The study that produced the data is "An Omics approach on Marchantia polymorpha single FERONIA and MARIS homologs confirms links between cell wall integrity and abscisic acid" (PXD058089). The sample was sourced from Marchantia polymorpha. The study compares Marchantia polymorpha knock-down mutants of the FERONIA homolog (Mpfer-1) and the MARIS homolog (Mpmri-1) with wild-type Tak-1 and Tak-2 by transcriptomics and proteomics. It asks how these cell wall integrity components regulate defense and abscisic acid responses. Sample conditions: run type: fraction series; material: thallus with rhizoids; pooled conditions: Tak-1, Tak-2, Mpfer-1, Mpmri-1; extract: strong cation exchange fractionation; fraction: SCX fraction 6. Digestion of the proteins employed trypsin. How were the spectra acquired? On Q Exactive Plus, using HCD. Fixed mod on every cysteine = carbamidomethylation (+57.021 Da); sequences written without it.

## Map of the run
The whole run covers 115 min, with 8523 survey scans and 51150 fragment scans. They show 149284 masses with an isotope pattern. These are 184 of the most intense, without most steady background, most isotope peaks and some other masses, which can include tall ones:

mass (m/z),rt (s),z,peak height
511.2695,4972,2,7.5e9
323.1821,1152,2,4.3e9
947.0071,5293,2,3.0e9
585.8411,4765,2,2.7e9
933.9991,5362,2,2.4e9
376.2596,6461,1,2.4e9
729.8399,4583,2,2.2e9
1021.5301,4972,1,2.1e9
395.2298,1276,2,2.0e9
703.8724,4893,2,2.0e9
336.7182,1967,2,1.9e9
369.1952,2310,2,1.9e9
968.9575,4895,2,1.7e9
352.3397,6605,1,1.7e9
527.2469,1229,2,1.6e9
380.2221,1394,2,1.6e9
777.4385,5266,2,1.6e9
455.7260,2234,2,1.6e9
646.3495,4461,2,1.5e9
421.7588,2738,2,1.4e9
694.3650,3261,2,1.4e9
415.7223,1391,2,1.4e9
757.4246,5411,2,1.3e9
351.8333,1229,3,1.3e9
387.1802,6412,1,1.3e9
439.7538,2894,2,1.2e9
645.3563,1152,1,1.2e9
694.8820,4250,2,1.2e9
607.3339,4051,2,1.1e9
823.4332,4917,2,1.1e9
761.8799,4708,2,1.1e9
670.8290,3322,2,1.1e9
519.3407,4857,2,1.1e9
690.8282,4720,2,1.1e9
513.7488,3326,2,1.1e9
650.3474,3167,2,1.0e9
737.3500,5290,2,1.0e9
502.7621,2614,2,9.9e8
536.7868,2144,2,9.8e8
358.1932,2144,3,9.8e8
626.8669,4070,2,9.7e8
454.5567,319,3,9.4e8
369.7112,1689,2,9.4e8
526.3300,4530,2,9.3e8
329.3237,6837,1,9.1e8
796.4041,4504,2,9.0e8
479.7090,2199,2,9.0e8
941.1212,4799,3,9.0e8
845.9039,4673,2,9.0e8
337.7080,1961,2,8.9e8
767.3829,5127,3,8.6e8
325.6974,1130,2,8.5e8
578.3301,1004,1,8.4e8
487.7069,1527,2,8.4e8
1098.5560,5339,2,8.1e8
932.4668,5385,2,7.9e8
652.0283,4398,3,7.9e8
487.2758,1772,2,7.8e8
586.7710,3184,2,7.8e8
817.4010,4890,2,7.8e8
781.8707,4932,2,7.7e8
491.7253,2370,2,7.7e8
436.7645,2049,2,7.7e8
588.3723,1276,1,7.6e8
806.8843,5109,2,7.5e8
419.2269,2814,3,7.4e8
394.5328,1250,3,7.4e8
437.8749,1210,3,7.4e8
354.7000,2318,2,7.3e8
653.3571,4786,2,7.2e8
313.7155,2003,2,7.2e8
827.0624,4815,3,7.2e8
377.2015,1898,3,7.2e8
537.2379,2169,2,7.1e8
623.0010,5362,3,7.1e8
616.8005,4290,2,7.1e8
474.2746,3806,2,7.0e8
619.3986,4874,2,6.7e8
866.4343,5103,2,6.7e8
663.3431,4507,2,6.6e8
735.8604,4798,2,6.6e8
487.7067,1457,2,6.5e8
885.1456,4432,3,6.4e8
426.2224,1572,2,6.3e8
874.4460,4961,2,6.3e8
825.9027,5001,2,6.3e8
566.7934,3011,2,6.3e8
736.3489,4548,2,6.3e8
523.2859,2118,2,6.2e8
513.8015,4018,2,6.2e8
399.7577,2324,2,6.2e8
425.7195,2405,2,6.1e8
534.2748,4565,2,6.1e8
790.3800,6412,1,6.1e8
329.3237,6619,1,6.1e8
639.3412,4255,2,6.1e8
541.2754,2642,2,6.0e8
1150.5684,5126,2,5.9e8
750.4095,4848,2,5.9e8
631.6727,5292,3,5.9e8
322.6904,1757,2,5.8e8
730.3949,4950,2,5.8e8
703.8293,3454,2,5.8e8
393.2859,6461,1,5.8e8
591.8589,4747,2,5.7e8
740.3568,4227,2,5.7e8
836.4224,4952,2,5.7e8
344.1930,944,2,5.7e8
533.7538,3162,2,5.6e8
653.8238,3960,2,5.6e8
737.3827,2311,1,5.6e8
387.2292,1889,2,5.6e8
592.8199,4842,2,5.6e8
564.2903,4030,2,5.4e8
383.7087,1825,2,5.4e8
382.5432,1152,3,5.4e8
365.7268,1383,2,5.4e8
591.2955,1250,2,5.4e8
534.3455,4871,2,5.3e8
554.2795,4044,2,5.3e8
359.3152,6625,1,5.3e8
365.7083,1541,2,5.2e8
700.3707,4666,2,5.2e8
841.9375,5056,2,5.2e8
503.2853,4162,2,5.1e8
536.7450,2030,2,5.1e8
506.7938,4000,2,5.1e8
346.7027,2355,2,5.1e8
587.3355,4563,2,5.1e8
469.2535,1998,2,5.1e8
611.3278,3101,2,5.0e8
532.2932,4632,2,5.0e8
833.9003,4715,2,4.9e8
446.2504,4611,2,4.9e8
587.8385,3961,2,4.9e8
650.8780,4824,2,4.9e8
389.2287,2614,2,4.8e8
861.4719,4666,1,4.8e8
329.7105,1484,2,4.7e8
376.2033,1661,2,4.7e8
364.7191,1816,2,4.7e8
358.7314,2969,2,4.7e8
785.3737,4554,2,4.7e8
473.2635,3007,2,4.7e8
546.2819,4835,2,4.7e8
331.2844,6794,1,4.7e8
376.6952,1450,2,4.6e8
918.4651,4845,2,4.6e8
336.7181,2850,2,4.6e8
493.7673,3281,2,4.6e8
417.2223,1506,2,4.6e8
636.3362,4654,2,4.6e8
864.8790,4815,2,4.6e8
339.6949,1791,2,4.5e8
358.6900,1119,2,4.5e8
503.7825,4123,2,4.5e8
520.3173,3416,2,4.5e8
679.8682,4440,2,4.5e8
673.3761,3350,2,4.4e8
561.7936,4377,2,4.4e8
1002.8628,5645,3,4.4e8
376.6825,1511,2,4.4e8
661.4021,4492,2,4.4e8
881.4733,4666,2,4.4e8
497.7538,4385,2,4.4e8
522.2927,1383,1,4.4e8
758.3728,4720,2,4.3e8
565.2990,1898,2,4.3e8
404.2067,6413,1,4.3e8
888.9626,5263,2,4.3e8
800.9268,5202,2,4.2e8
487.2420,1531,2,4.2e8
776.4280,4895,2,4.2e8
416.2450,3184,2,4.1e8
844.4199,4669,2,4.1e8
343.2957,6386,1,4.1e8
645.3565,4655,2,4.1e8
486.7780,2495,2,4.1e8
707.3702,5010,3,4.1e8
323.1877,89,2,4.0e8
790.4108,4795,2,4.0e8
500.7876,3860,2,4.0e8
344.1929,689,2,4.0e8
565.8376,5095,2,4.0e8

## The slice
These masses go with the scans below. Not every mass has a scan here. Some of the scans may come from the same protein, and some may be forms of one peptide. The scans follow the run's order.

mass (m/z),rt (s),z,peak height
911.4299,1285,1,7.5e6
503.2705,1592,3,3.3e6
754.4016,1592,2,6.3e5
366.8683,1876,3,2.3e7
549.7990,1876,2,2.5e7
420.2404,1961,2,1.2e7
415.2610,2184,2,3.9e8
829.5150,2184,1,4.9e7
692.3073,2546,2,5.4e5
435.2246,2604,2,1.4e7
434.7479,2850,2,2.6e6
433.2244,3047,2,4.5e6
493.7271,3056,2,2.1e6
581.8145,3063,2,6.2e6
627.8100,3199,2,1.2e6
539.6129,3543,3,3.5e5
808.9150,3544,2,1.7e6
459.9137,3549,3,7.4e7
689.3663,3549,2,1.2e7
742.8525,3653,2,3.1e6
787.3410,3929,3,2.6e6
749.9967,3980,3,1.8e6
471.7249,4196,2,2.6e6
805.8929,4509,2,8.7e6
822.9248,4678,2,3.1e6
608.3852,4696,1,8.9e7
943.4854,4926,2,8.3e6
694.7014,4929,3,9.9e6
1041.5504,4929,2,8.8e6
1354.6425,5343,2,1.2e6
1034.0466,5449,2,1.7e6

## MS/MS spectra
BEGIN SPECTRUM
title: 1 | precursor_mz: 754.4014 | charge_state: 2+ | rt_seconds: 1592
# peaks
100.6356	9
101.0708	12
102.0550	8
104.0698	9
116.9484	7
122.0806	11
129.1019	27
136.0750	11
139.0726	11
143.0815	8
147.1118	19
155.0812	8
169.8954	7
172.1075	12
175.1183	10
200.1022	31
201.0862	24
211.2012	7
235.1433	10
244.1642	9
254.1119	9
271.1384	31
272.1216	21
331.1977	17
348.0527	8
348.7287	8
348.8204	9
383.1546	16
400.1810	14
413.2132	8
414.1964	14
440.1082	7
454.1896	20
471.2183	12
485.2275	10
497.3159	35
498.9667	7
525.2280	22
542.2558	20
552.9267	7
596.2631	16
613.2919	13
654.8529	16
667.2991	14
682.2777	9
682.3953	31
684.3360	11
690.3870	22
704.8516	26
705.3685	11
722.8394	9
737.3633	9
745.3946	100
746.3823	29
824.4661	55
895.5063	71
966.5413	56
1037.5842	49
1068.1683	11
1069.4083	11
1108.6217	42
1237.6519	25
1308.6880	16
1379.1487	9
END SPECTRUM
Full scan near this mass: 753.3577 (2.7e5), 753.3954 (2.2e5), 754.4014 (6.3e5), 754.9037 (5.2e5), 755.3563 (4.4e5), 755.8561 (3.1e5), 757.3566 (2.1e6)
Matches:
* QAAEAAAAAAGQPRPK (prob. 99%)
Protein: Uncharacterized protein (AXG93_4284s1040, A0A176VRM3)
Peak identities: 147.1118 is y1 +K; 244.1642 is y2 +P; 497.3159 is y4 +PR; 682.3953 is y6 +GQ; 824.4661 is y8 +AA; 895.5063 is y9 +A; 966.5413 is y10 +A; 1037.5842 is y11 +A; 1108.6217 is y12 +A; 1237.6519 is y13 +E; 1308.6880 is y14 +A; 654.8529 is y14 2+; 200.1022 is b2 +QA; 271.1384 is b3 +A; 400.1810 is b4 +E; 471.2183 is b5 +A; 542.2558 is b6 +A; 613.2919 is b7 +A; 684.3360 is b8 +A; 129.1019 is y1-H2O; 254.1119 is b3-NH3; 383.1546 is b4-NH3; 454.1896 is b5-NH3; 525.2280 is b6-NH3; 596.2631 is b7-NH3; 667.2991 is b8-NH3; 737.3633 is b9-H2O; 101.0708 is a1; 172.1075 is a2; 745.3946 is prec-H2O 2+; 143.0815 is internal AA; 201.0862 is internal AE; 272.1216 is internal AAE; 102.0550 is immonium E

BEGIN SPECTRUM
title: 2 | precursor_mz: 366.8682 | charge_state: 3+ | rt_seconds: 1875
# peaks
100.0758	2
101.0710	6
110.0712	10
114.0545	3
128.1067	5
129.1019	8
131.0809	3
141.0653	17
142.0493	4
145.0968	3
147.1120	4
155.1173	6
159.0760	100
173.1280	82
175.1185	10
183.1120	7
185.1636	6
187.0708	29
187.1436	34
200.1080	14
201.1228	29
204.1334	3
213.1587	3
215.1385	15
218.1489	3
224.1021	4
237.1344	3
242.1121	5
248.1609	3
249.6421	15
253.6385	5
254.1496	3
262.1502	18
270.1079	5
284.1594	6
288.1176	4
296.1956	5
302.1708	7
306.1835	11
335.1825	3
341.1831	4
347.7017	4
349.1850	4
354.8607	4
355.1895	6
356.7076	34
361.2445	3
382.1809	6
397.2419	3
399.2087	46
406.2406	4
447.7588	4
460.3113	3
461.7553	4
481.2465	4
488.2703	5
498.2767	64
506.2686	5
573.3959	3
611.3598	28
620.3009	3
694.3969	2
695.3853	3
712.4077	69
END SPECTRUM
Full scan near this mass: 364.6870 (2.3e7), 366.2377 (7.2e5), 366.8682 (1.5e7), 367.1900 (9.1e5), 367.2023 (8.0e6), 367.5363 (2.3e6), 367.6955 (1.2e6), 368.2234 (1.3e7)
Matches:
* DATVTIVHSR (prob. 99%)
Protein: Uncharacterized protein (AXG93_673s1540, A0A176WIM3)
Peak identities: 175.1185 is y1 +R; 262.1502 is y2 +S; 399.2087 is y3 +H; 200.1080 is y3 2+; 498.2767 is y4 +V; 249.6421 is y4 2+; 611.3598 is y5 +I; 306.1835 is y5 2+; 712.4077 is y6 +T; 356.7076 is y6 2+; 406.2406 is y7 2+ +V; 187.0708 is b2 +DA; 288.1176 is b3 +T; 382.1809 is y3-NH3; 481.2465 is y4-NH3; 694.3969 is y6-H2O; 695.3853 is y6-NH3; 347.7017 is y6-H2O 2+; 447.7588 is y8-H2O 2+; 270.1079 is b3-H2O; 159.0760 is a2; 173.1280 is internal TV-CO; 183.1120 is internal TV-H2O; 185.1636 is internal IV-CO; 187.1436 is internal TI-CO; 201.1228 is internal TV; 213.1587 is internal IV; 215.1385 is internal TI; 237.1344 is internal VH; 284.1594 is internal TVT-H2O; 302.1708 is internal TVT; 110.0712 is immonium H

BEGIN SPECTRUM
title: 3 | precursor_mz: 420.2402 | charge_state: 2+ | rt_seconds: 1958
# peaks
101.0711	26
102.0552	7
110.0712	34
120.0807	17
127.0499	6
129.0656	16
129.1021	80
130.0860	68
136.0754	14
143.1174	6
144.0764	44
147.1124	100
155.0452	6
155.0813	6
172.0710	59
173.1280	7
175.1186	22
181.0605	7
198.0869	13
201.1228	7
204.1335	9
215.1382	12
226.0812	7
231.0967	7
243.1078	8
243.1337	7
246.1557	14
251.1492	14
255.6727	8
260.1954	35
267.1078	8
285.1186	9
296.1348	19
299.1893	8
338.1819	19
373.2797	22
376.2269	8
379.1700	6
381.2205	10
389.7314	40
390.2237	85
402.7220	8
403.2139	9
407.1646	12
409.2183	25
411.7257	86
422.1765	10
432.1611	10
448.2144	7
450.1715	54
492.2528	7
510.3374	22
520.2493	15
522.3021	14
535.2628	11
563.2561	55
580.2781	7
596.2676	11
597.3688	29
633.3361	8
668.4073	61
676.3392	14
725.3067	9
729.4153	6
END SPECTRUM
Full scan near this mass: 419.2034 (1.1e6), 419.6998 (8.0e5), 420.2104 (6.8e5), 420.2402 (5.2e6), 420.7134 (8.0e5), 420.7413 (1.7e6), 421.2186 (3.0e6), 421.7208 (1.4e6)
Matches: not identified

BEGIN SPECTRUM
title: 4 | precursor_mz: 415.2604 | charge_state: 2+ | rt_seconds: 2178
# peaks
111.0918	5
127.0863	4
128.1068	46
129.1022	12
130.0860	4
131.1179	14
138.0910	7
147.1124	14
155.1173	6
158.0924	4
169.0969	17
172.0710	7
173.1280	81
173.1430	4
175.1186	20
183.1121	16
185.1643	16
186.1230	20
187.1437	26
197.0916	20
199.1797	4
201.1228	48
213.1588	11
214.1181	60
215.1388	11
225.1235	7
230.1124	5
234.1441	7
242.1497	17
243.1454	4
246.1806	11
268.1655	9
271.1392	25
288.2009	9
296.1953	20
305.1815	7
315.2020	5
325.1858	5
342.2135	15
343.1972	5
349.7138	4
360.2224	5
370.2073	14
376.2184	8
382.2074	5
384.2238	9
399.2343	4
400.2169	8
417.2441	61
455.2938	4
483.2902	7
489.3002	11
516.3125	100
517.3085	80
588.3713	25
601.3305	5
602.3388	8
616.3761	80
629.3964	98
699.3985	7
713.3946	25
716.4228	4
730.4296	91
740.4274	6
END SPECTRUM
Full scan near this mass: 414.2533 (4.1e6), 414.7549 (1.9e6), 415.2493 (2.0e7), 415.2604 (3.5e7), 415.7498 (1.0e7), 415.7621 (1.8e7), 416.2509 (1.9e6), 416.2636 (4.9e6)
Matches:
* VTIVGNVK (prob. 99%)
Protein: HMA domain-containing protein (AXG93_509s1120, A0A176W978)
Peak identities: 147.1124 is y1 +K; 246.1806 is y2 +V; 360.2224 is y3 +N; 417.2441 is y4 +G; 516.3125 is y5 +V; 629.3964 is y6 +I; 315.2020 is y6 2+; 201.1228 is b2 +VT; 129.1022 is y1-H2O; 130.0860 is y1-NH3; 342.2135 is y3-H2O; 343.1972 is y3-NH3; 399.2343 is y4-H2O; 400.2169 is y4-NH3; 183.1121 is b2-H2O; 296.1953 is b3-H2O; 173.1280 is a2; 271.1392 is internal VGN; 370.2073 is internal VGNV; 384.2238 is internal IVGN

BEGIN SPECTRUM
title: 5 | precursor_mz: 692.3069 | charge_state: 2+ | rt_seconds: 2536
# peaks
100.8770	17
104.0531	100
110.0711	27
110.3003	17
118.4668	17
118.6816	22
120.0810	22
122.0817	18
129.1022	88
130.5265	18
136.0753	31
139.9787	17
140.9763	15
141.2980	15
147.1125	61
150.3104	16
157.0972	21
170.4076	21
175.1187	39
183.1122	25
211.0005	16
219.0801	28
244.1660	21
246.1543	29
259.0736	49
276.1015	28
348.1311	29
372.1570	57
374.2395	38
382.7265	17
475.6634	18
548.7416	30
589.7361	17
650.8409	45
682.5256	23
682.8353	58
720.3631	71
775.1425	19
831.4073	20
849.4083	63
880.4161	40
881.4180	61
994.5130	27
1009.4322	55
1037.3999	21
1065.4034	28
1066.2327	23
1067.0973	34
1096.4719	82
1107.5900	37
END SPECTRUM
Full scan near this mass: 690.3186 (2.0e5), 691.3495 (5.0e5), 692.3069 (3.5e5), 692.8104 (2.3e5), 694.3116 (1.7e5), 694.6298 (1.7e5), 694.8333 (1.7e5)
Matches:
* VGMSCESCVGAVK (prob. 99%)
Protein: HMA domain-containing protein (AXG93_509s1120, A0A176W978)
Peak identities: 147.1125 is y1 +K; 374.2395 is y4 +GAV; 720.3631 is y7 +SCV; 849.4083 is y8 +E; 1009.4322 is y9 +C; 1096.4719 is y10 +S; 548.7416 is y10 2+; 157.0972 is b2 +VG; 831.4073 is y8-H2O; 129.1022 is a2; 276.1015 is internal GMS; 104.0531 is immonium M

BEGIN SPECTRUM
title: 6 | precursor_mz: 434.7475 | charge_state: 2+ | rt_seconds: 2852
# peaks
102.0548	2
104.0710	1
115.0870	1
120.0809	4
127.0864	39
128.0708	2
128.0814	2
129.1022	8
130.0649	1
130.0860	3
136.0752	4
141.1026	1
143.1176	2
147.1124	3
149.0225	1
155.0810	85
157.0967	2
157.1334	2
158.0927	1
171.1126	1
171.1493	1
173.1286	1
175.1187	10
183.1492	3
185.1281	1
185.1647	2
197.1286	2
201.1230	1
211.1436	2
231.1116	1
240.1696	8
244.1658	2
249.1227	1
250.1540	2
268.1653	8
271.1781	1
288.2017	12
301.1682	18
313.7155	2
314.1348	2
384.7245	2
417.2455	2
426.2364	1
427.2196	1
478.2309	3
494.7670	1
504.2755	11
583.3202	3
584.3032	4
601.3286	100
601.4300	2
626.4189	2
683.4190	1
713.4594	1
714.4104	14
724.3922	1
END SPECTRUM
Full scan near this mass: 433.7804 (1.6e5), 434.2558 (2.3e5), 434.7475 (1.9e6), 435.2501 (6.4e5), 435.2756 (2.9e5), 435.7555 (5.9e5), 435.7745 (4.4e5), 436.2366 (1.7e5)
Matches:
* GPLPSELR (prob. 99%)
Protein: Uncharacterized protein (AXG93_4284s1040, A0A176VRM3)
Peak identities: 175.1187 is y1 +R; 288.2017 is y2 +L; 417.2455 is y3 +E; 504.2755 is y4 +S; 601.3286 is y5 +P; 301.1682 is y5 2+; 714.4104 is y6 +L; 155.0810 is b2 +GP; 268.1653 is b3 +L; 158.0927 is y1-NH3; 271.1781 is y2-NH3; 583.3202 is y5-H2O; 584.3032 is y5-NH3; 250.1540 is b3-H2O; 127.0864 is a2; 240.1696 is a3; 426.2364 is prec-NH3 2+; 183.1492 is internal PL-CO; 211.1436 is internal PL; 314.1348 is internal PSE; 427.2196 is internal LPSE; 102.0548 is immonium E

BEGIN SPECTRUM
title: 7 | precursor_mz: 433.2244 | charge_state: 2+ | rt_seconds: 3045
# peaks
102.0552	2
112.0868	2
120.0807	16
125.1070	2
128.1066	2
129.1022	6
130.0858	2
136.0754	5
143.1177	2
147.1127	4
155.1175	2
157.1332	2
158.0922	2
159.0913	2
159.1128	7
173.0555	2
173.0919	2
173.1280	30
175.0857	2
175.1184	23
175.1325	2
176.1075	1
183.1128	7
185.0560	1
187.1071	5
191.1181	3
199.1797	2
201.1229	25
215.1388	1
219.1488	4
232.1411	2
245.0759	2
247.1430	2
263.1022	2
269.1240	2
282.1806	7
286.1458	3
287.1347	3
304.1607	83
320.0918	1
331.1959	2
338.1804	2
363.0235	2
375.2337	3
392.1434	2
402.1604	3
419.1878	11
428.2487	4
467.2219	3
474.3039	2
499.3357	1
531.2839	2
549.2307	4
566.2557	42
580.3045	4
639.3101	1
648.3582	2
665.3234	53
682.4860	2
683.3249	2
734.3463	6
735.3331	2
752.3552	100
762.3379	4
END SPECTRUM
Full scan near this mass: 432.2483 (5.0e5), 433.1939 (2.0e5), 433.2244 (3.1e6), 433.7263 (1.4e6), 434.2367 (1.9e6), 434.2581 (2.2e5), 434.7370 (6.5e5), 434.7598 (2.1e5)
Matches:
* ISVFDER (prob. 99%)
Protein: Peptide deformylase (AXG93_1921s1130, A0A176WNP6)
Peak identities: 175.1184 is y1 +R; 304.1607 is y2 +E; 419.1878 is y3 +D; 566.2557 is y4 +F; 665.3234 is y5 +V; 752.3552 is y6 +S; 201.1229 is b2 +IS; 158.0922 is y1-NH3; 287.1347 is y2-NH3; 402.1604 is y3-NH3; 549.2307 is y4-NH3; 734.3463 is y6-H2O; 735.3331 is y6-NH3; 183.1128 is b2-H2O; 282.1806 is b3-H2O; 173.1280 is a2; 159.1128 is internal SV-CO; 187.1071 is internal SV; 219.1488 is internal VF-CO; 245.0759 is internal DE; 247.1430 is internal VF; 263.1022 is internal FD; 392.1434 is internal FDE; 102.0552 is immonium E; 112.0868 is immonium R-NH3; 120.0807 is immonium F

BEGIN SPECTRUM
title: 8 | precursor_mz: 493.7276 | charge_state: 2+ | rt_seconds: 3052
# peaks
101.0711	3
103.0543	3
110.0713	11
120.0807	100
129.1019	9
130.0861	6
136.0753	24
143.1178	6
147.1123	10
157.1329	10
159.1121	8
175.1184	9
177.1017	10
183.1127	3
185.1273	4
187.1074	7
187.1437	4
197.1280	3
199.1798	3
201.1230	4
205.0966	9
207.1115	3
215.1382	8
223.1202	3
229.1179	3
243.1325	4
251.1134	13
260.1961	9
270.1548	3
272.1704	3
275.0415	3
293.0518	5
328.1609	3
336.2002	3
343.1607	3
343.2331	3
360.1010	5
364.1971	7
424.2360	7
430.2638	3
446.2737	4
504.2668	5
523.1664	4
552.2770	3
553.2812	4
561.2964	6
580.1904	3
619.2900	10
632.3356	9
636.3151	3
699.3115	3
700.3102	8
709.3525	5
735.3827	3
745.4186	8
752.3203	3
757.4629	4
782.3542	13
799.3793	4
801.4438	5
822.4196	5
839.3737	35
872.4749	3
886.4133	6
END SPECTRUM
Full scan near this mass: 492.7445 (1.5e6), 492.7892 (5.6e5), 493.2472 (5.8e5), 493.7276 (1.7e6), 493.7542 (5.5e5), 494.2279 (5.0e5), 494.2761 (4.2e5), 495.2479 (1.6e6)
Matches:
* FGYDDEIK (prob. 99%)
Protein: Mitochondrial Rho GTPase (AXG93_4530s1130, A0A176VVL6)
Peak identities: 147.1123 is y1 +K; 260.1961 is y2 +I; 504.2668 is y4 +DE; 619.2900 is y5 +D; 782.3542 is y6 +Y; 839.3737 is y7 +G; 205.0966 is b2 +FG; 129.1019 is y1-H2O; 130.0861 is y1-NH3; 177.1017 is a2; 215.1382 is internal EI-CO; 243.1325 is internal EI; 360.1010 is internal DDE; 523.1664 is internal YDDE; 120.0807 is immonium F; 136.0753 is immonium Y

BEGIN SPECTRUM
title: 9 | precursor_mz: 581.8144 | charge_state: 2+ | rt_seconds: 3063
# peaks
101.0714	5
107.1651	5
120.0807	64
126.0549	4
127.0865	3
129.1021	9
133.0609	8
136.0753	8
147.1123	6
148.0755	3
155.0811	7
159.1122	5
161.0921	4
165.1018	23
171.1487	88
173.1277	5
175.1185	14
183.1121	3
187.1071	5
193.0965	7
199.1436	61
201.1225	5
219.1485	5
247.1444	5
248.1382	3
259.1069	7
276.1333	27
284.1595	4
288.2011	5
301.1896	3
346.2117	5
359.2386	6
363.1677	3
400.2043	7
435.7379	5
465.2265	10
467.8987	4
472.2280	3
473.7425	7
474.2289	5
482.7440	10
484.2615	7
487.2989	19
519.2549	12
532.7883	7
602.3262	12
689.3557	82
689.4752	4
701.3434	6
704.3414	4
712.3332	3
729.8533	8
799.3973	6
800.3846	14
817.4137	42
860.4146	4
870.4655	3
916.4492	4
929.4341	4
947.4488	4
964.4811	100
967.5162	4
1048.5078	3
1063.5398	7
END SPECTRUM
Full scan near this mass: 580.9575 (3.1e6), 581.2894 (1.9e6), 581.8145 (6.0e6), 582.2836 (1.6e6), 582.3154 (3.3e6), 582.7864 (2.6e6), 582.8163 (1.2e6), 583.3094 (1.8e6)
Matches:
* VVFQSDQALR (prob. 99%)
Protein: Peroxidase (AXG93_3542s1010, A0A176VDV9)
Peak identities: 175.1185 is y1 +R; 288.2011 is y2 +L; 359.2386 is y3 +A; 487.2989 is y4 +Q; 602.3262 is y5 +D; 689.3557 is y6 +S; 817.4137 is y7 +Q; 964.4811 is y8 +F; 482.7440 is y8 2+; 199.1436 is b2 +VV; 346.2117 is b3 +F; 799.3973 is y7-H2O; 800.3846 is y7-NH3; 400.2043 is y7-H2O 2+; 947.4488 is y8-NH3; 473.7425 is y8-H2O 2+; 474.2289 is y8-NH3 2+; 171.1487 is a2; 219.1485 is internal VF-CO; 247.1444 is internal VF; 248.1382 is internal FQ-CO; 276.1333 is internal FQ; 363.1677 is internal FQS; 101.0714 is immonium Q; 120.0807 is immonium F

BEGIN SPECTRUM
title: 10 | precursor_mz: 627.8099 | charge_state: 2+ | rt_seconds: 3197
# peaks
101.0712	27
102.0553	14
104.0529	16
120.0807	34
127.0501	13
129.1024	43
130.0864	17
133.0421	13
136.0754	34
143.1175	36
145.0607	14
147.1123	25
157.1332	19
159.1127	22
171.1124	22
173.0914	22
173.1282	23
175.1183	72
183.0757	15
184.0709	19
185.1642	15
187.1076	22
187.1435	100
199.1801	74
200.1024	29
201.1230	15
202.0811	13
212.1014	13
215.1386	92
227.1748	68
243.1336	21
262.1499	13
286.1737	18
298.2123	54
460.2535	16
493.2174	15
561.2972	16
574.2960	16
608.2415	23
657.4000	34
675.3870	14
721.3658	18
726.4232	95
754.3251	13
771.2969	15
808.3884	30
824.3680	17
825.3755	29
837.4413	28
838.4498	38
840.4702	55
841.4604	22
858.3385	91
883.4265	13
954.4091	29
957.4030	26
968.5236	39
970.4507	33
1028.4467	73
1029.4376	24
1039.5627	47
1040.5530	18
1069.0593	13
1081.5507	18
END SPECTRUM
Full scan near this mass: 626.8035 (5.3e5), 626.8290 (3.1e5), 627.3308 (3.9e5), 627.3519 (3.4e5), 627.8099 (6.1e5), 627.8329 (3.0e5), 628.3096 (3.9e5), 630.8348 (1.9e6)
Matches:
* ILAVSYDSCAR (prob. 99%)
Protein: Caspase family p20 domain-containing protein (Mp_6g00900, A0AAF6BM77)
Peak identities: 175.1183 is y1 +R; 493.2174 is y4 +SCA; 608.2415 is y5 +D; 771.2969 is y6 +Y; 858.3385 is y7 +S; 957.4030 is y8 +V; 1028.4467 is y9 +A; 227.1748 is b2 +IL; 298.2123 is b3 +A; 199.1801 is a2; 133.0421 is immonium C(cam); 136.0754 is immonium Y

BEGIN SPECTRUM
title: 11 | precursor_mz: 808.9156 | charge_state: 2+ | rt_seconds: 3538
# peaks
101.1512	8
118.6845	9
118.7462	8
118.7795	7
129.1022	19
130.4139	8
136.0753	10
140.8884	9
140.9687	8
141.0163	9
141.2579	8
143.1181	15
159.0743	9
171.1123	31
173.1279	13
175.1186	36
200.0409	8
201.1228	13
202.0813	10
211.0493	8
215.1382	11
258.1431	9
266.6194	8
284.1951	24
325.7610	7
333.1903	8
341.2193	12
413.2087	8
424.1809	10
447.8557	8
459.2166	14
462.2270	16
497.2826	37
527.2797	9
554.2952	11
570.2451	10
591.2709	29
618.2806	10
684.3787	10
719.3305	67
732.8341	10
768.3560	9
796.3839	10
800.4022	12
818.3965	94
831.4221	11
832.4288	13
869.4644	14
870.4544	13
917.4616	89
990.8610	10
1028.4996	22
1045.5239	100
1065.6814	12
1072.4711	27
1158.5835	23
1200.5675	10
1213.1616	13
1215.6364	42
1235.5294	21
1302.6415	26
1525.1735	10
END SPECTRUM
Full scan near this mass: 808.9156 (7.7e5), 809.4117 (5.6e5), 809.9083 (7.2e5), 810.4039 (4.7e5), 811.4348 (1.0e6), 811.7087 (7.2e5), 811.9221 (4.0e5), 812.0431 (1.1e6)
Matches:
* LSNSGLQVVQEESAR (prob. 99%)
Protein: Caspase family p20 domain-containing protein (Mp_6g00900, A0AAF6BM77)
Peak identities: 175.1186 is y1 +R; 333.1903 is y3 +SA; 462.2270 is y4 +E; 591.2709 is y5 +E; 719.3305 is y6 +Q; 818.3965 is y7 +V; 917.4616 is y8 +V; 1045.5239 is y9 +Q; 1215.6364 is y11 +GL; 1302.6415 is y12 +S; 201.1228 is b2 +LS; 459.2166 is b5 +NSG; 1028.4996 is y9-NH3; 554.2952 is b6-H2O; 173.1279 is a2; 800.4022 is prec-NH3 2+; 143.1181 is internal GL-CO; 159.0743 is internal SA; 171.1123 is internal GL; 202.0813 is internal SN; 258.1431 is internal SGL; 341.2193 is internal LQV

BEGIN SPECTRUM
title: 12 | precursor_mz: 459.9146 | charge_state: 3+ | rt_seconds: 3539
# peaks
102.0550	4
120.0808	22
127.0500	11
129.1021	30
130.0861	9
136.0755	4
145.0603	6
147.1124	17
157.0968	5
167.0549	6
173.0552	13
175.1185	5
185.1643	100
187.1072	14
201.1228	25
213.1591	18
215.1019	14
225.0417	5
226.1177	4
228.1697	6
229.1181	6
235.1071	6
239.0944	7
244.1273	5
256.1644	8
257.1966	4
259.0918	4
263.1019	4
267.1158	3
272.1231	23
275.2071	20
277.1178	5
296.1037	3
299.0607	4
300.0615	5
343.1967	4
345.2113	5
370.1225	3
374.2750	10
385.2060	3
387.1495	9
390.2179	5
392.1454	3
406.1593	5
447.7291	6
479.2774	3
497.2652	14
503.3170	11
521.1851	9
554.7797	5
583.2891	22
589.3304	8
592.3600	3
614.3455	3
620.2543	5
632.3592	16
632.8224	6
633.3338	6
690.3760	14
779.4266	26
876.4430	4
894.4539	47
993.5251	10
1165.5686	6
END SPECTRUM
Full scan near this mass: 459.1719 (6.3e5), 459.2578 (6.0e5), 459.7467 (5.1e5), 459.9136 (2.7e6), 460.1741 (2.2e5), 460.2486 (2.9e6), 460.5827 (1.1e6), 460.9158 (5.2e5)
Matches:
* LVGDVDFEEVKK (prob. 99%)
Protein: Uncharacterized protein (AXG93_673s1540, A0A176WIM3)
Peak identities: 147.1124 is y1 +K; 275.2071 is y2 +K; 374.2750 is y3 +V; 503.3170 is y4 +E; 632.3592 is y5 +E; 779.4266 is y6 +F; 390.2179 is y6 2+; 894.4539 is y7 +D; 447.7291 is y7 2+; 993.5251 is y8 +V; 497.2652 is y8 2+; 554.7797 is y9 2+ +D; 1165.5686 is y10 +G; 583.2891 is y10 2+; 632.8224 is y11 2+ +V; 213.1591 is b2 +LV; 385.2060 is b4 +GD; 129.1021 is y1-H2O; 130.0861 is y1-NH3; 257.1966 is y2-H2O; 614.3455 is y5-H2O; 876.4430 is y7-H2O; 185.1643 is a2; 145.0603 is internal GD-CO; 157.0968 is internal VG; 173.0552 is internal GD; 187.1072 is internal DV-CO; 201.1228 is internal EV-CO; 215.1019 is internal DV; 228.1697 is internal VK; 229.1181 is internal EV; 235.1071 is internal DF-CO; 259.0918 is internal EE; 263.1019 is internal DF; 272.1231 is internal VGD; 277.1178 is internal FE; 387.1495 is internal GDVD; 392.1454 is internal DFE; 406.1593 is internal FEE; 521.1851 is internal DFEE; 102.0550 is immonium E; 120.0808 is immonium F

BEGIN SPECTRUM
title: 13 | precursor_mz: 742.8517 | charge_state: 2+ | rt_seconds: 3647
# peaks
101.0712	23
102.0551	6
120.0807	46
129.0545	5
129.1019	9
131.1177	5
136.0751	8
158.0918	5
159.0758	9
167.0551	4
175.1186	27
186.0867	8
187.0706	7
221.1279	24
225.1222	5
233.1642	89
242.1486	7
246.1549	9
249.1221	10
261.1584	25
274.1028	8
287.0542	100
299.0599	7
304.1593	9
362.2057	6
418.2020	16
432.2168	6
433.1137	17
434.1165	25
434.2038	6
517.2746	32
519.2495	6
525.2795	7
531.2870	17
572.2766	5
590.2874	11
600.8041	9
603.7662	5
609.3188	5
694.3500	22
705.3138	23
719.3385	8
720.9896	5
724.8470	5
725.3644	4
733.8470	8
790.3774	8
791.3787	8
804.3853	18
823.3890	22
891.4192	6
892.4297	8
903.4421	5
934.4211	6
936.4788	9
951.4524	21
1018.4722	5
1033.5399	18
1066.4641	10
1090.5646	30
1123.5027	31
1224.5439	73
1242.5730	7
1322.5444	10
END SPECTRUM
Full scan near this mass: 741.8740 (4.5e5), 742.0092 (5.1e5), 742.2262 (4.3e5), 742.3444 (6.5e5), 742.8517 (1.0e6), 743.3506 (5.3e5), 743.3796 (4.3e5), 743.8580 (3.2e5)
Matches:
* FITGDQEYINER (prob. 99%)
Protein: KNTC1 first ARM-repeats domain-containing protein (AXG93_163s1080, A0A176VC43)
Peak identities: 175.1186 is y1 +R; 304.1593 is y2 +E; 418.2020 is y3 +N; 531.2870 is y4 +I; 694.3500 is y5 +Y; 823.3890 is y6 +E; 951.4524 is y7 +Q; 1066.4641 is y8 +D; 1123.5027 is y9 +G; 1224.5439 is y10 +T; 261.1584 is b2 +FI; 362.2057 is b3 +T; 158.0918 is y1-NH3; 934.4211 is y7-NH3; 603.7662 is y10-H2O 2+; 233.1642 is a2; 733.8470 is prec-H2O 2+; 159.0758 is internal TG; 274.1028 is internal TGD; 101.0712 is immonium Q; 102.0551 is immonium E; 120.0807 is immonium F; 136.0751 is immonium Y

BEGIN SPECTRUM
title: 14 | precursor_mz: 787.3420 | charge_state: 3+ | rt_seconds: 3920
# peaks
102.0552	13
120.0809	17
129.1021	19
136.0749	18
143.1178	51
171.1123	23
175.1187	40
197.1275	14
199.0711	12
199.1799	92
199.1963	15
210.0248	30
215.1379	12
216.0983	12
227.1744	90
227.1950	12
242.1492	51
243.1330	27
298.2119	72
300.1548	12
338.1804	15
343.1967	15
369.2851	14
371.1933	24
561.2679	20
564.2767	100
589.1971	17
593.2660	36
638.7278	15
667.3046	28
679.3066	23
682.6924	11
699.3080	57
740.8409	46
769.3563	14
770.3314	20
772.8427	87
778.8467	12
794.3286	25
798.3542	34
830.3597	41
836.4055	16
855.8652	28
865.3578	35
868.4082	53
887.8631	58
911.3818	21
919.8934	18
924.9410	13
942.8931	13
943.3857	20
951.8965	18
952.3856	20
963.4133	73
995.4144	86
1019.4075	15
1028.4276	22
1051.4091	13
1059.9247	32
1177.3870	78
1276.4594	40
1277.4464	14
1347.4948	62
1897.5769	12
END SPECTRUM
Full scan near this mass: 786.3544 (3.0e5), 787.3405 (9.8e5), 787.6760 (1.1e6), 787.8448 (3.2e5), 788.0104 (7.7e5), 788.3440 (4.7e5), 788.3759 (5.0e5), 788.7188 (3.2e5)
Matches:
* AGLESQDDFPDM[+15.9949]STEEFNRR (prob. 90%)
Protein: ATP-dependent 6-phosphofructokinase (PFK, A0A176VE92)
Peak identities: 175.1187 is y1 +R; 593.2660 is y9 2+; 699.3080 is y11 2+ +PD; 772.8427 is y12 2+ +F; 830.3597 is y13 2+ +D; 887.8631 is y14 2+ +D; 951.8965 is y15 2+ +Q; 995.4144 is y16 2+ +S; 1059.9247 is y17 2+ +E; 242.1492 is b3 +AGL; 371.1933 is b4 +E; 963.4133 is b9; 561.2679 is y9-CH4SO 2+; 667.3046 is y11-CH4SO 2+; 740.8409 is y12-CH4SO 2+; 798.3542 is y13-CH4SO 2+; 855.8652 is y14-CH4SO 2+; 919.8934 is y15-CH4SO 2+; 942.8931 is y15-H2O 2+; 943.3857 is y15-NH3 2+; 1051.4091 is y17-NH3 2+; 343.1967 is a4; 300.1548 is internal GLE; 102.0552 is immonium E; 120.0809 is immonium F

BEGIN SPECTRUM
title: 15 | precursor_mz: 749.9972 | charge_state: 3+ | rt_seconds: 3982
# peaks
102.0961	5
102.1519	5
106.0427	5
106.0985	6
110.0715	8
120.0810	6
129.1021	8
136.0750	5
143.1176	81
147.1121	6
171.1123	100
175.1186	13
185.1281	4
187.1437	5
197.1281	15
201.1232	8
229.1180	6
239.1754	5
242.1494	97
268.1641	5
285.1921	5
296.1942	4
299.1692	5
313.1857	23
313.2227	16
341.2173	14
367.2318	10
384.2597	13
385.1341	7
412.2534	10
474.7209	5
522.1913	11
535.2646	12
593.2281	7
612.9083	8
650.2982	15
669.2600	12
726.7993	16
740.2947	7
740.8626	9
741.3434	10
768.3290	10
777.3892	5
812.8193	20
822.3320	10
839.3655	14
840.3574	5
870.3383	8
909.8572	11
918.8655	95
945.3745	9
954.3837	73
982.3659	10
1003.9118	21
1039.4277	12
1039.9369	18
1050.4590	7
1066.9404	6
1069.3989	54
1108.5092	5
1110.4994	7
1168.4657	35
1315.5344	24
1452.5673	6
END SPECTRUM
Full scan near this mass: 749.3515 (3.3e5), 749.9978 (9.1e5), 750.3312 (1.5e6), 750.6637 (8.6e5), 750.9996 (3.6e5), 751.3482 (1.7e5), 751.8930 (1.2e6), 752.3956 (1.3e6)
Matches:
* GLAVAPDGDHFVSCGDDCTVR (prob. 99%)
Protein: DDB1- and CUL4-associated factor 13 (AXG93_3256s1770, A0A176VJ80)
Peak identities: 175.1186 is y1 +R; 535.2646 is y4 +CTV; 650.2982 is y5 +D; 822.3320 is y7 +GD; 982.3659 is y8 +C; 1069.3989 is y9 +S; 1168.4657 is y10 +V; 1315.5344 is y11 +F; 726.7993 is y12 2+ +H; 812.8193 is y14 2+ +GD; 870.3383 is y15 2+ +D; 918.8655 is y16 2+ +P; 954.3837 is y17 2+ +A; 1003.9118 is y18 2+ +V; 1039.4277 is y19 2+ +A; 171.1123 is b2 +GL; 242.1494 is b3 +A; 341.2173 is b4 +V; 412.2534 is b5 +A; 909.8572 is y16-H2O 2+; 945.3745 is y17-H2O 2+; 143.1176 is a2; 313.2227 is a4; 384.2597 is a5; 185.1281 is internal LA; 201.1232 is internal TV; 268.1641 is internal VAP; 385.1341 is internal PDGD; 522.1913 is internal PDGDH; 669.2600 is internal PDGDHF; 110.0715 is immonium H; 120.0810 is immonium F; 1039.9369 is y19 2+ M+1

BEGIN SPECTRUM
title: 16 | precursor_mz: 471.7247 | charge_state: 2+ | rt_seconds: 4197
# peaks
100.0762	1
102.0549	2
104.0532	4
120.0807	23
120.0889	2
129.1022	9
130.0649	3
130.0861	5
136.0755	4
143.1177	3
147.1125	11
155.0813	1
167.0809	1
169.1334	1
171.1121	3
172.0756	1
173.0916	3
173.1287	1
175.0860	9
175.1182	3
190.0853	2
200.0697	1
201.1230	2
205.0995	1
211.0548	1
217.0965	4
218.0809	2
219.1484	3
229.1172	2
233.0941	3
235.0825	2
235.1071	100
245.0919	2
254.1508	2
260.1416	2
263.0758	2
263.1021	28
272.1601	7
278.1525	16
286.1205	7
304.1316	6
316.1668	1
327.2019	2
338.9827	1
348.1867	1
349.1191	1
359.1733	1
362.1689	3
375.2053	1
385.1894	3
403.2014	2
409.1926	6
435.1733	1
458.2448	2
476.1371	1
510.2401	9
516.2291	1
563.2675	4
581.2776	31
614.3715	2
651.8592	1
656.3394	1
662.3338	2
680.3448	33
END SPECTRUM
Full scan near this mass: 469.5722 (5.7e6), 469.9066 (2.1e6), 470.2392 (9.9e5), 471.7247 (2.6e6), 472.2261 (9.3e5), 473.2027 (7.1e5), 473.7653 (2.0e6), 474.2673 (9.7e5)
Matches:
* DFVATMMK (prob. 99%)
Protein: Peroxidase (AXG93_1487s1270, A0A176WPM3)
Peak identities: 147.1125 is y1 +K; 278.1525 is y2 +M; 409.1926 is y3 +M; 510.2401 is y4 +T; 581.2776 is y5 +A; 680.3448 is y6 +V; 263.1021 is b2 +DF; 362.1689 is b3 +V; 129.1022 is y1-H2O; 130.0861 is y1-NH3; 260.1416 is y2-H2O; 563.2675 is y5-H2O; 662.3338 is y6-H2O; 245.0919 is b2-H2O; 235.1071 is a2; 143.1177 is internal VA-CO; 155.0813 is internal AT-H2O; 171.1121 is internal VA; 173.0916 is internal AT; 205.0995 is internal TM-CO; 233.0941 is internal TM; 254.1508 is internal VAT-H2O; 272.1601 is internal VAT; 286.1205 is internal ATM-H2O; 304.1316 is internal ATM; 403.2014 is internal VATM; 435.1733 is internal ATMM; 104.0532 is immonium M; 120.0807 is immonium F

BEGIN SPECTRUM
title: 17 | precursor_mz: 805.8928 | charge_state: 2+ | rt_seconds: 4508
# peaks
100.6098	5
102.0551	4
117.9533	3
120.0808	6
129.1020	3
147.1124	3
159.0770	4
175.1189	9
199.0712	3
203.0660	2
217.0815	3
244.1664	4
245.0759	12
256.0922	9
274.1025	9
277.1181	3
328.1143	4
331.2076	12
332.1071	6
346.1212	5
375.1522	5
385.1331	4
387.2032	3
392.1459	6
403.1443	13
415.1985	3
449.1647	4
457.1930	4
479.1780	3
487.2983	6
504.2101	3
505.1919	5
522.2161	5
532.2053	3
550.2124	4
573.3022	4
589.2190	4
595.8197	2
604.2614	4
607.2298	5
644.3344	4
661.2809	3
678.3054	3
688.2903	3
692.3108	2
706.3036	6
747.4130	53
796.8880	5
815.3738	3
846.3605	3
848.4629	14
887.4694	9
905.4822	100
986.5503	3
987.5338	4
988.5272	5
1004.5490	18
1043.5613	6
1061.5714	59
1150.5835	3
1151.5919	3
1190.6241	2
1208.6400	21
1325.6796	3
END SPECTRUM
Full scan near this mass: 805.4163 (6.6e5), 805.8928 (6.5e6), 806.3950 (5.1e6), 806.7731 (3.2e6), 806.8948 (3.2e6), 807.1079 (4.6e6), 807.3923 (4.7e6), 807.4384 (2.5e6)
Matches:
* ASDEFGVGTPYGVGVR (prob. 99%)
Protein: Uncharacterized protein (AXG93_4284s1040, A0A176VRM3)
Peak identities: 175.1189 is y1 +R; 331.2076 is y3 +GV; 487.2983 is y5 +GV; 747.4130 is y7 +PY; 848.4629 is y8 +T; 905.4822 is y9 +G; 1004.5490 is y10 +V; 1061.5714 is y11 +G; 1208.6400 is y12 +F; 159.0770 is b2 +AS; 274.1025 is b3 +D; 403.1443 is b4 +E; 550.2124 is b5 +F; 607.2298 is b6 +G; 706.3036 is b7 +V; 887.4694 is y9-H2O; 1043.5613 is y11-H2O; 1190.6241 is y12-H2O; 595.8197 is y12-H2O 2+; 256.0922 is b3-H2O; 385.1331 is b4-H2O; 532.2053 is b5-H2O; 589.2190 is b6-H2O; 688.2903 is b7-H2O; 846.3605 is b9-H2O; 375.1522 is a4; 522.2161 is a5; 678.3054 is a7; 796.8880 is prec-H2O 2+; 203.0660 is internal SD; 217.0815 is internal DE-CO; 245.0759 is internal DE; 277.1181 is internal EF; 332.1071 is internal SDE; 392.1459 is internal DEF; 449.1647 is internal DEFG; 479.1780 is internal SDEF; 573.3022 is internal PYGVGV; 102.0551 is immonium E; 120.0808 is immonium F

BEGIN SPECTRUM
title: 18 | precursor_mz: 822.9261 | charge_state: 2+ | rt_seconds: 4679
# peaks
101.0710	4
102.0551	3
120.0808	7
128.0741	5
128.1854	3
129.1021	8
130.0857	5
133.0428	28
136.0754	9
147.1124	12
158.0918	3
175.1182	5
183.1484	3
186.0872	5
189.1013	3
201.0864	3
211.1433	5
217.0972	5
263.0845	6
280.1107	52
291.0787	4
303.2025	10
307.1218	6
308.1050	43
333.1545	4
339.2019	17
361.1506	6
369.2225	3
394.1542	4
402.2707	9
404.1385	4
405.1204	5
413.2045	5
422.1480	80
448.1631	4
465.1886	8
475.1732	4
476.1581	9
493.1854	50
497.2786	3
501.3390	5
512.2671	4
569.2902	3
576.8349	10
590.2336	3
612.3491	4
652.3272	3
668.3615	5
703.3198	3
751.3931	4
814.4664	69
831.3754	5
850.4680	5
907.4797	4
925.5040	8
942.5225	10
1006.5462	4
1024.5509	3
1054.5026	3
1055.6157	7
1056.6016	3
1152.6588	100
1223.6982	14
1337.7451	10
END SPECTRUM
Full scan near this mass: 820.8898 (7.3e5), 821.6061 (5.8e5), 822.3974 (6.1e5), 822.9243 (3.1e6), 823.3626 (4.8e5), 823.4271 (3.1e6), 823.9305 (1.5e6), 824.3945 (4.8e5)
Matches:
* CFNAPLQPSEVVGVK (prob. 99%)
Protein: Mitochondrial Rho GTPase (AXG93_4530s1130, A0A176VVL6)
Peak identities: 147.1124 is y1 +K; 303.2025 is y3 +GV; 402.2707 is y4 +V; 501.3390 is y5 +V; 814.4664 is y8 +PSE; 942.5225 is y9 +Q; 1055.6157 is y10 +L; 1152.6588 is y11 +P; 576.8349 is y11 2+; 1223.6982 is y12 +A; 612.3491 is y12 2+; 1337.7451 is y13 +N; 308.1050 is b2 +CF; 422.1480 is b3 +N; 493.1854 is b4 +A; 590.2336 is b5 +P; 703.3198 is b6 +L; 831.3754 is b7 +Q; 129.1021 is y1-H2O; 130.0857 is y1-NH3; 925.5040 is y9-NH3; 404.1385 is b3-H2O; 405.1204 is b3-NH3; 475.1732 is b4-H2O; 476.1581 is b4-NH3; 133.0428 is a1; 280.1107 is a2; 394.1542 is a3; 465.1886 is a4; 158.0918 is internal NA-CO; 183.1484 is internal PL-CO; 186.0872 is internal NA; 211.1433 is internal PL; 333.1545 is internal FNA; 339.2019 is internal PLQ; 413.2045 is internal PSEV; 512.2671 is internal PSEVV; 569.2902 is internal PSEVVG; 652.3272 is internal PLQPSE; 101.0710 is immonium Q; 102.0551 is immonium E; 120.0808 is immonium F

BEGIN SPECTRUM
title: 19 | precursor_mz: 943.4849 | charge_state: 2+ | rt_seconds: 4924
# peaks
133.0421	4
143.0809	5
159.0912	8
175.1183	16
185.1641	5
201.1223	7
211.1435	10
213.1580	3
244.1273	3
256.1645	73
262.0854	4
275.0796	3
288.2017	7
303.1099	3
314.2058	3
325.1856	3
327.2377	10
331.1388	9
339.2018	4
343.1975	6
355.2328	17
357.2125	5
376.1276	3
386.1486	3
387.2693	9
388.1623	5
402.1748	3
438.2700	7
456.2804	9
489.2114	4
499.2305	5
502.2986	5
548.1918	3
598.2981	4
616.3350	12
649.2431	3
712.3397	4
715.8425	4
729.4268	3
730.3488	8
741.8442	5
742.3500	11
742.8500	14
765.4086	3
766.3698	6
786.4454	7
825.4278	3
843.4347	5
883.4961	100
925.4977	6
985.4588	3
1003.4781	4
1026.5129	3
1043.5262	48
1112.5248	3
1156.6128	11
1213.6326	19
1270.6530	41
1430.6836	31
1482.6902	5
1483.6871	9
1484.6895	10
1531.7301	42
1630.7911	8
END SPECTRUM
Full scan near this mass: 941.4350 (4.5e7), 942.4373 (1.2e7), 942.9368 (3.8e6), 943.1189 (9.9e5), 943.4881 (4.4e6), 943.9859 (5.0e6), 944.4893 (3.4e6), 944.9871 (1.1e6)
Matches:
* AAIVTCGGLCPGLNDVIR (prob. 99%)
Protein: ATP-dependent 6-phosphofructokinase (PFK, A0A176VE92)
Peak identities: 175.1183 is y1 +R; 288.2017 is y2 +I; 387.2693 is y3 +V; 502.2986 is y4 +D; 616.3350 is y5 +N; 729.4268 is y6 +L; 786.4454 is y7 +G; 883.4961 is y8 +P; 1043.5262 is y9 +C; 1156.6128 is y10 +L; 1213.6326 is y11 +G; 1430.6836 is y13 +CG; 715.8425 is y13 2+; 1531.7301 is y14 +T; 766.3698 is y14 2+; 1630.7911 is y15 +V; 143.0809 is b2 +AA; 256.1645 is b3 +I; 355.2328 is b4 +V; 456.2804 is b5 +T; 730.3488 is b8 +CGG; 843.4347 is b9 +L; 438.2700 is b5-H2O; 598.2981 is b6-H2O; 712.3397 is b8-H2O; 825.4278 is b9-H2O; 985.4588 is b10-H2O; 327.2377 is a4; 185.1641 is internal IV-CO; 201.1223 is internal VT; 213.1580 is internal IV; 262.0854 is internal TC; 275.0796 is internal CGG; 314.2058 is internal IVT; 376.1276 is internal TCGG; 388.1623 is internal CGGL; 133.0421 is immonium C(cam)

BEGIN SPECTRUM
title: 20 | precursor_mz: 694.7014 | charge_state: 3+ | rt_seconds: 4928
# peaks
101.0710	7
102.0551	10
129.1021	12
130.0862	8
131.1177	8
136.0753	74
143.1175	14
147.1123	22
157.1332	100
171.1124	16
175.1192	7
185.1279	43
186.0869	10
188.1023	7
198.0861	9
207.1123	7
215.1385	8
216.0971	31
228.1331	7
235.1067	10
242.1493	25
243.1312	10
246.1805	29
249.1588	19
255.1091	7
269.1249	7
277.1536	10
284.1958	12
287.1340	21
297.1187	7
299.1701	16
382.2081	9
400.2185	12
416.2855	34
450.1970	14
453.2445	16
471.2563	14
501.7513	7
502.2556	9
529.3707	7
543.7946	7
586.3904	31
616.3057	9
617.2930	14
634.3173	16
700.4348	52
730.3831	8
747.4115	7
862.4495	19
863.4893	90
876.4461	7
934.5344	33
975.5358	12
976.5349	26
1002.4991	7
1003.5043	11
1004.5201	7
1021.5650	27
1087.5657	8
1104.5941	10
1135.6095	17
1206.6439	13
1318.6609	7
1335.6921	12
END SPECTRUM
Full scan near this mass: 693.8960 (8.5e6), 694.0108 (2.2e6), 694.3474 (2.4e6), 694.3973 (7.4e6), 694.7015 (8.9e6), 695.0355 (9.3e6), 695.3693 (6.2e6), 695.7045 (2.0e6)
Matches:
* AINTAYIEANSAYNGIGIVK (prob. 99%)
Protein: ATP-dependent 6-phosphofructokinase (PFK, A0A176VE92)
Peak identities: 147.1123 is y1 +K; 246.1805 is y2 +V; 416.2855 is y4 +GI; 529.3707 is y5 +I; 586.3904 is y6 +G; 700.4348 is y7 +N; 863.4893 is y8 +Y; 934.5344 is y9 +A; 1021.5650 is y10 +S; 1135.6095 is y11 +N; 1206.6439 is y12 +A; 1335.6921 is y13 +E; 185.1279 is b2 +AI; 299.1701 is b3 +N; 400.2185 is b4 +T; 471.2563 is b5 +A; 634.3173 is b6 +Y; 876.4461 is b8 +IE; 129.1021 is y1-H2O; 130.0862 is y1-NH3; 1318.6609 is y13-NH3; 382.2081 is b4-H2O; 453.2445 is b5-H2O; 616.3057 is b6-H2O; 617.2930 is b6-NH3; 157.1332 is a2; 143.1175 is internal GI-CO; 171.1124 is internal GI; 186.0869 is internal AN; 188.1023 is internal NT-CO; 198.0861 is internal NT-H2O; 207.1123 is internal AY-CO; 215.1385 is internal IE-CO; 216.0971 is internal NT; 228.1331 is internal IN; 235.1067 is internal AY; 243.1312 is internal IE; 249.1588 is internal YI-CO; 269.1249 is internal NTA-H2O; 277.1536 is internal YI; 284.1958 is internal IGI; 287.1340 is internal NTA; 450.1970 is internal NTAY; 102.0551 is immonium E; 136.0753 is immonium Y

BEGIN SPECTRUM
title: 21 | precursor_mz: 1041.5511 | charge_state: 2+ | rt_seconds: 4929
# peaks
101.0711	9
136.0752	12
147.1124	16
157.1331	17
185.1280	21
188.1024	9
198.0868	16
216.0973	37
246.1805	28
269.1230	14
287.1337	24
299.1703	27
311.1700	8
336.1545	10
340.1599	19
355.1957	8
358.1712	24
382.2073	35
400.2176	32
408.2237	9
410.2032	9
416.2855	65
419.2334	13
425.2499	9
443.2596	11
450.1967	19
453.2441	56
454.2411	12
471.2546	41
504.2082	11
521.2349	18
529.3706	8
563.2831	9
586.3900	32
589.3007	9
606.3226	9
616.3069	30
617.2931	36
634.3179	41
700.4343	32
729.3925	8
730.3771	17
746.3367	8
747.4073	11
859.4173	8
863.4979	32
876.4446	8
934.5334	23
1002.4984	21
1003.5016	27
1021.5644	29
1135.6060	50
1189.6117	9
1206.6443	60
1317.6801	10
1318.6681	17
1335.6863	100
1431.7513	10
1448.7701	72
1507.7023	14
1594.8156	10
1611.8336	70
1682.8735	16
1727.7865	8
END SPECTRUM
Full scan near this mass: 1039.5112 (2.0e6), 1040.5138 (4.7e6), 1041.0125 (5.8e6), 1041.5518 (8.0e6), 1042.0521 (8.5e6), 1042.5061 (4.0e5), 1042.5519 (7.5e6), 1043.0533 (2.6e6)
The same neutral mass as scan 20, at another charge and at about the same time. Shared peaks include that scan's y6, y7, y8, y9, y10, y11, y12 and y13.
Matches:
* AINTAYIEANSAYNGIGIVK (prob. 99%)
Protein: ATP-dependent 6-phosphofructokinase (PFK, A0A176VE92)
Peak identities: 147.1124 is y1 +K; 246.1805 is y2 +V; 416.2855 is y4 +GI; 529.3706 is y5 +I; 586.3900 is y6 +G; 700.4343 is y7 +N; 863.4979 is y8 +Y; 934.5334 is y9 +A; 1021.5644 is y10 +S; 1135.6060 is y11 +N; 1206.6443 is y12 +A; 1335.6863 is y13 +E; 1448.7701 is y14 +I; 1611.8336 is y15 +Y; 1682.8735 is y16 +A; 185.1280 is b2 +AI; 299.1703 is b3 +N; 400.2176 is b4 +T; 471.2546 is b5 +A; 634.3179 is b6 +Y; 747.4073 is b7 +I; 876.4446 is b8 +E; 1189.6117 is y12-NH3; 1317.6801 is y13-H2O; 1318.6681 is y13-NH3; 1431.7513 is y14-NH3; 1594.8156 is y15-NH3; 382.2073 is b4-H2O; 453.2441 is b5-H2O; 616.3069 is b6-H2O; 617.2931 is b6-NH3; 729.3925 is b7-H2O; 730.3771 is b7-NH3; 859.4173 is b8-NH3; 157.1331 is a2; 443.2596 is a5; 606.3226 is a6; 188.1024 is internal NT-CO; 198.0868 is internal NT-H2O; 216.0973 is internal NT; 269.1230 is internal NTA-H2O; 287.1337 is internal NTA; 336.1545 is internal TAY; 450.1967 is internal NTAY; 136.0752 is immonium Y

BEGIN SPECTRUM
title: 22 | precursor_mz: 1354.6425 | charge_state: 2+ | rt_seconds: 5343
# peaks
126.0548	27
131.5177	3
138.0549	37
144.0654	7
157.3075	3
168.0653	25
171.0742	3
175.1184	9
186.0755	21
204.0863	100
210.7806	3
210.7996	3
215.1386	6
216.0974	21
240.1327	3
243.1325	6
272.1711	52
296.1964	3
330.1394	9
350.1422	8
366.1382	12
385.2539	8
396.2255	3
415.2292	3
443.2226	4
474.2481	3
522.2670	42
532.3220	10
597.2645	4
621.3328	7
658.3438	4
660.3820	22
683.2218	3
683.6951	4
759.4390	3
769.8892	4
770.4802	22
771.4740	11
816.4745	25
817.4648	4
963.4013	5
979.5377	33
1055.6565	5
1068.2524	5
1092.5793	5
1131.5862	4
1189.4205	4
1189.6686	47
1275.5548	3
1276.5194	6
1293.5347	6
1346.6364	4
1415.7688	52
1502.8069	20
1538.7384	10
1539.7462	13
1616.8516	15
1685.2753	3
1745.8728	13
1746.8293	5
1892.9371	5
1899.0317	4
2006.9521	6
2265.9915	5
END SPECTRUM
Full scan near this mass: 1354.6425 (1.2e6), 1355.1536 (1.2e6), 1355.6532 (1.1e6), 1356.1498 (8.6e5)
Matches: none found

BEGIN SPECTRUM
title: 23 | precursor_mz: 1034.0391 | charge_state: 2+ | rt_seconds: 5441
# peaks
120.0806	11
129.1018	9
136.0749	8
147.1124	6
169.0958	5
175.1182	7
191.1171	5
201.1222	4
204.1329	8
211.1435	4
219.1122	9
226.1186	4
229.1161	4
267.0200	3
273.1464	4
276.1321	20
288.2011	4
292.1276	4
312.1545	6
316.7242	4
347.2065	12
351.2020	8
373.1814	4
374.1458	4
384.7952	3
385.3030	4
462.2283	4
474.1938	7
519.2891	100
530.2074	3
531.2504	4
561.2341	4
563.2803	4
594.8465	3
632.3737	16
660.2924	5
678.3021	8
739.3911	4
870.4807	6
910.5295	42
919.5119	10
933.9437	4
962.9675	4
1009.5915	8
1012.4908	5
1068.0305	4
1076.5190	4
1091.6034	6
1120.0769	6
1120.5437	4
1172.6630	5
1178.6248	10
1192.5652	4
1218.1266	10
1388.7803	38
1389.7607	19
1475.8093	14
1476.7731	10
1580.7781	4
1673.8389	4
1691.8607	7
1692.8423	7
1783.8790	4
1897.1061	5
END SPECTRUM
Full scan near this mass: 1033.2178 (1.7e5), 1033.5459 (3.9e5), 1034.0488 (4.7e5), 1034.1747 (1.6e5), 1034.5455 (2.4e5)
Matches: none found

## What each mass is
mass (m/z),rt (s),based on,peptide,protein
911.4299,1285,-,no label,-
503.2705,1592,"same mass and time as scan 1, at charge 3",QAAEAAAAAAGQPRPK,Uncharacterized protein (A0A176VRM3)
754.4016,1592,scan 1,QAAEAAAAAAGQPRPK,Uncharacterized protein (A0A176VRM3)
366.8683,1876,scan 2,DATVTIVHSR,Uncharacterized protein (A0A176WIM3)
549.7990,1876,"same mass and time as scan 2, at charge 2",DATVTIVHSR,Uncharacterized protein (A0A176WIM3)
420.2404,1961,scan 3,no label,-
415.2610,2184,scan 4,VTIVGNVK,HMA domain-containing protein (A0A176W978)
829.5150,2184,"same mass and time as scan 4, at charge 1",VTIVGNVK,HMA domain-containing protein (A0A176W978)
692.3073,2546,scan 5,VGMSCESCVGAVK,HMA domain-containing protein (A0A176W978)
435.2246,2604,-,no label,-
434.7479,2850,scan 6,GPLPSELR,Uncharacterized protein (A0A176VRM3)
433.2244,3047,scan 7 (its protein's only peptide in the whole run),ISVFDER,Peptide deformylase (A0A176WNP6) (rests on one peptide)
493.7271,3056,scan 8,FGYDDEIK,Mitochondrial Rho GTPase (A0A176VVL6)
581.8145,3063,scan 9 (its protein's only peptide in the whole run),VVFQSDQALR,Peroxidase (A0A176VDV9) (rests on one peptide)
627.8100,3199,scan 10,ILAVSYDSCAR,Caspase family p20 domain-containing protein (A0AAF6BM77)
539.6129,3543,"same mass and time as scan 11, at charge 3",LSNSGLQVVQEESAR,Caspase family p20 domain-containing protein (A0AAF6BM77)
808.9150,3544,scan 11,LSNSGLQVVQEESAR,Caspase family p20 domain-containing protein (A0AAF6BM77)
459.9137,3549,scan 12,LVGDVDFEEVKK,Uncharacterized protein (A0A176WIM3)
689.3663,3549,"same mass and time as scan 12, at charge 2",LVGDVDFEEVKK,Uncharacterized protein (A0A176WIM3)
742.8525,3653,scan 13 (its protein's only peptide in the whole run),FITGDQEYINER,KNTC1 first ARM-repeats domain-containing protein (A0A176VC43) (rests on one peptide)
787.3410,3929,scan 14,AGLESQDDFPDM[+15.9949]STEEFNRR,PFK
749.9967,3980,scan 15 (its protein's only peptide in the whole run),GLAVAPDGDHFVSCGDDCTVR,DDB1- and CUL4-associated factor 13 (A0A176VJ80) (rests on one peptide)
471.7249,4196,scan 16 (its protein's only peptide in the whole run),DFVATMMK,Peroxidase (A0A176WPM3) (rests on one peptide)
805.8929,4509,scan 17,ASDEFGVGTPYGVGVR,Uncharacterized protein (A0A176VRM3)
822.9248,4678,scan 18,CFNAPLQPSEVVGVK,Mitochondrial Rho GTPase (A0A176VVL6)
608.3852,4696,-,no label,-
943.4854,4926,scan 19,AAIVTCGGLCPGLNDVIR,PFK
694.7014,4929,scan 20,AINTAYIEANSAYNGIGIVK,PFK
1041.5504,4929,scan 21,AINTAYIEANSAYNGIGIVK,PFK
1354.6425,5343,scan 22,no label,-
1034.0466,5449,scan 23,no label,-

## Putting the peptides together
- Scans 1, 6 and 17: 3 peptides of Uncharacterized protein (AXG93_4284s1040, A0A176VRM3). These scans cover residues 224-239, 410-425 and 466-473 of its 629 residues.
- Scans 2 and 12: 2 peptides of Uncharacterized protein (AXG93_673s1540, A0A176WIM3). These scans cover residues 189-198 and 252-263 of its 299 residues.
- Scans 4 and 5: 2 peptides of HMA domain-containing protein (AXG93_509s1120, A0A176W978). These scans cover residues 78-90 and 111-118 of its 139 residues.
- Scans 8 and 18: 2 peptides of Mitochondrial Rho GTPase (AXG93_4530s1130, A0A176VVL6). These scans cover residues 218-232 and 276-283 of its 637 residues.
- Scans 10 and 11: 2 peptides of Caspase family p20 domain-containing protein (Mp_6g00900, A0AAF6BM77). These scans cover residues 68-78 and 229-243 of its 807 residues.
- Scans 14, 19, 20 and 21: 3 peptides of ATP-dependent 6-phosphofructokinase (PFK, A0A176VE92). These scans cover residues 77-96, 195-212 and 344-363 of its 554 residues.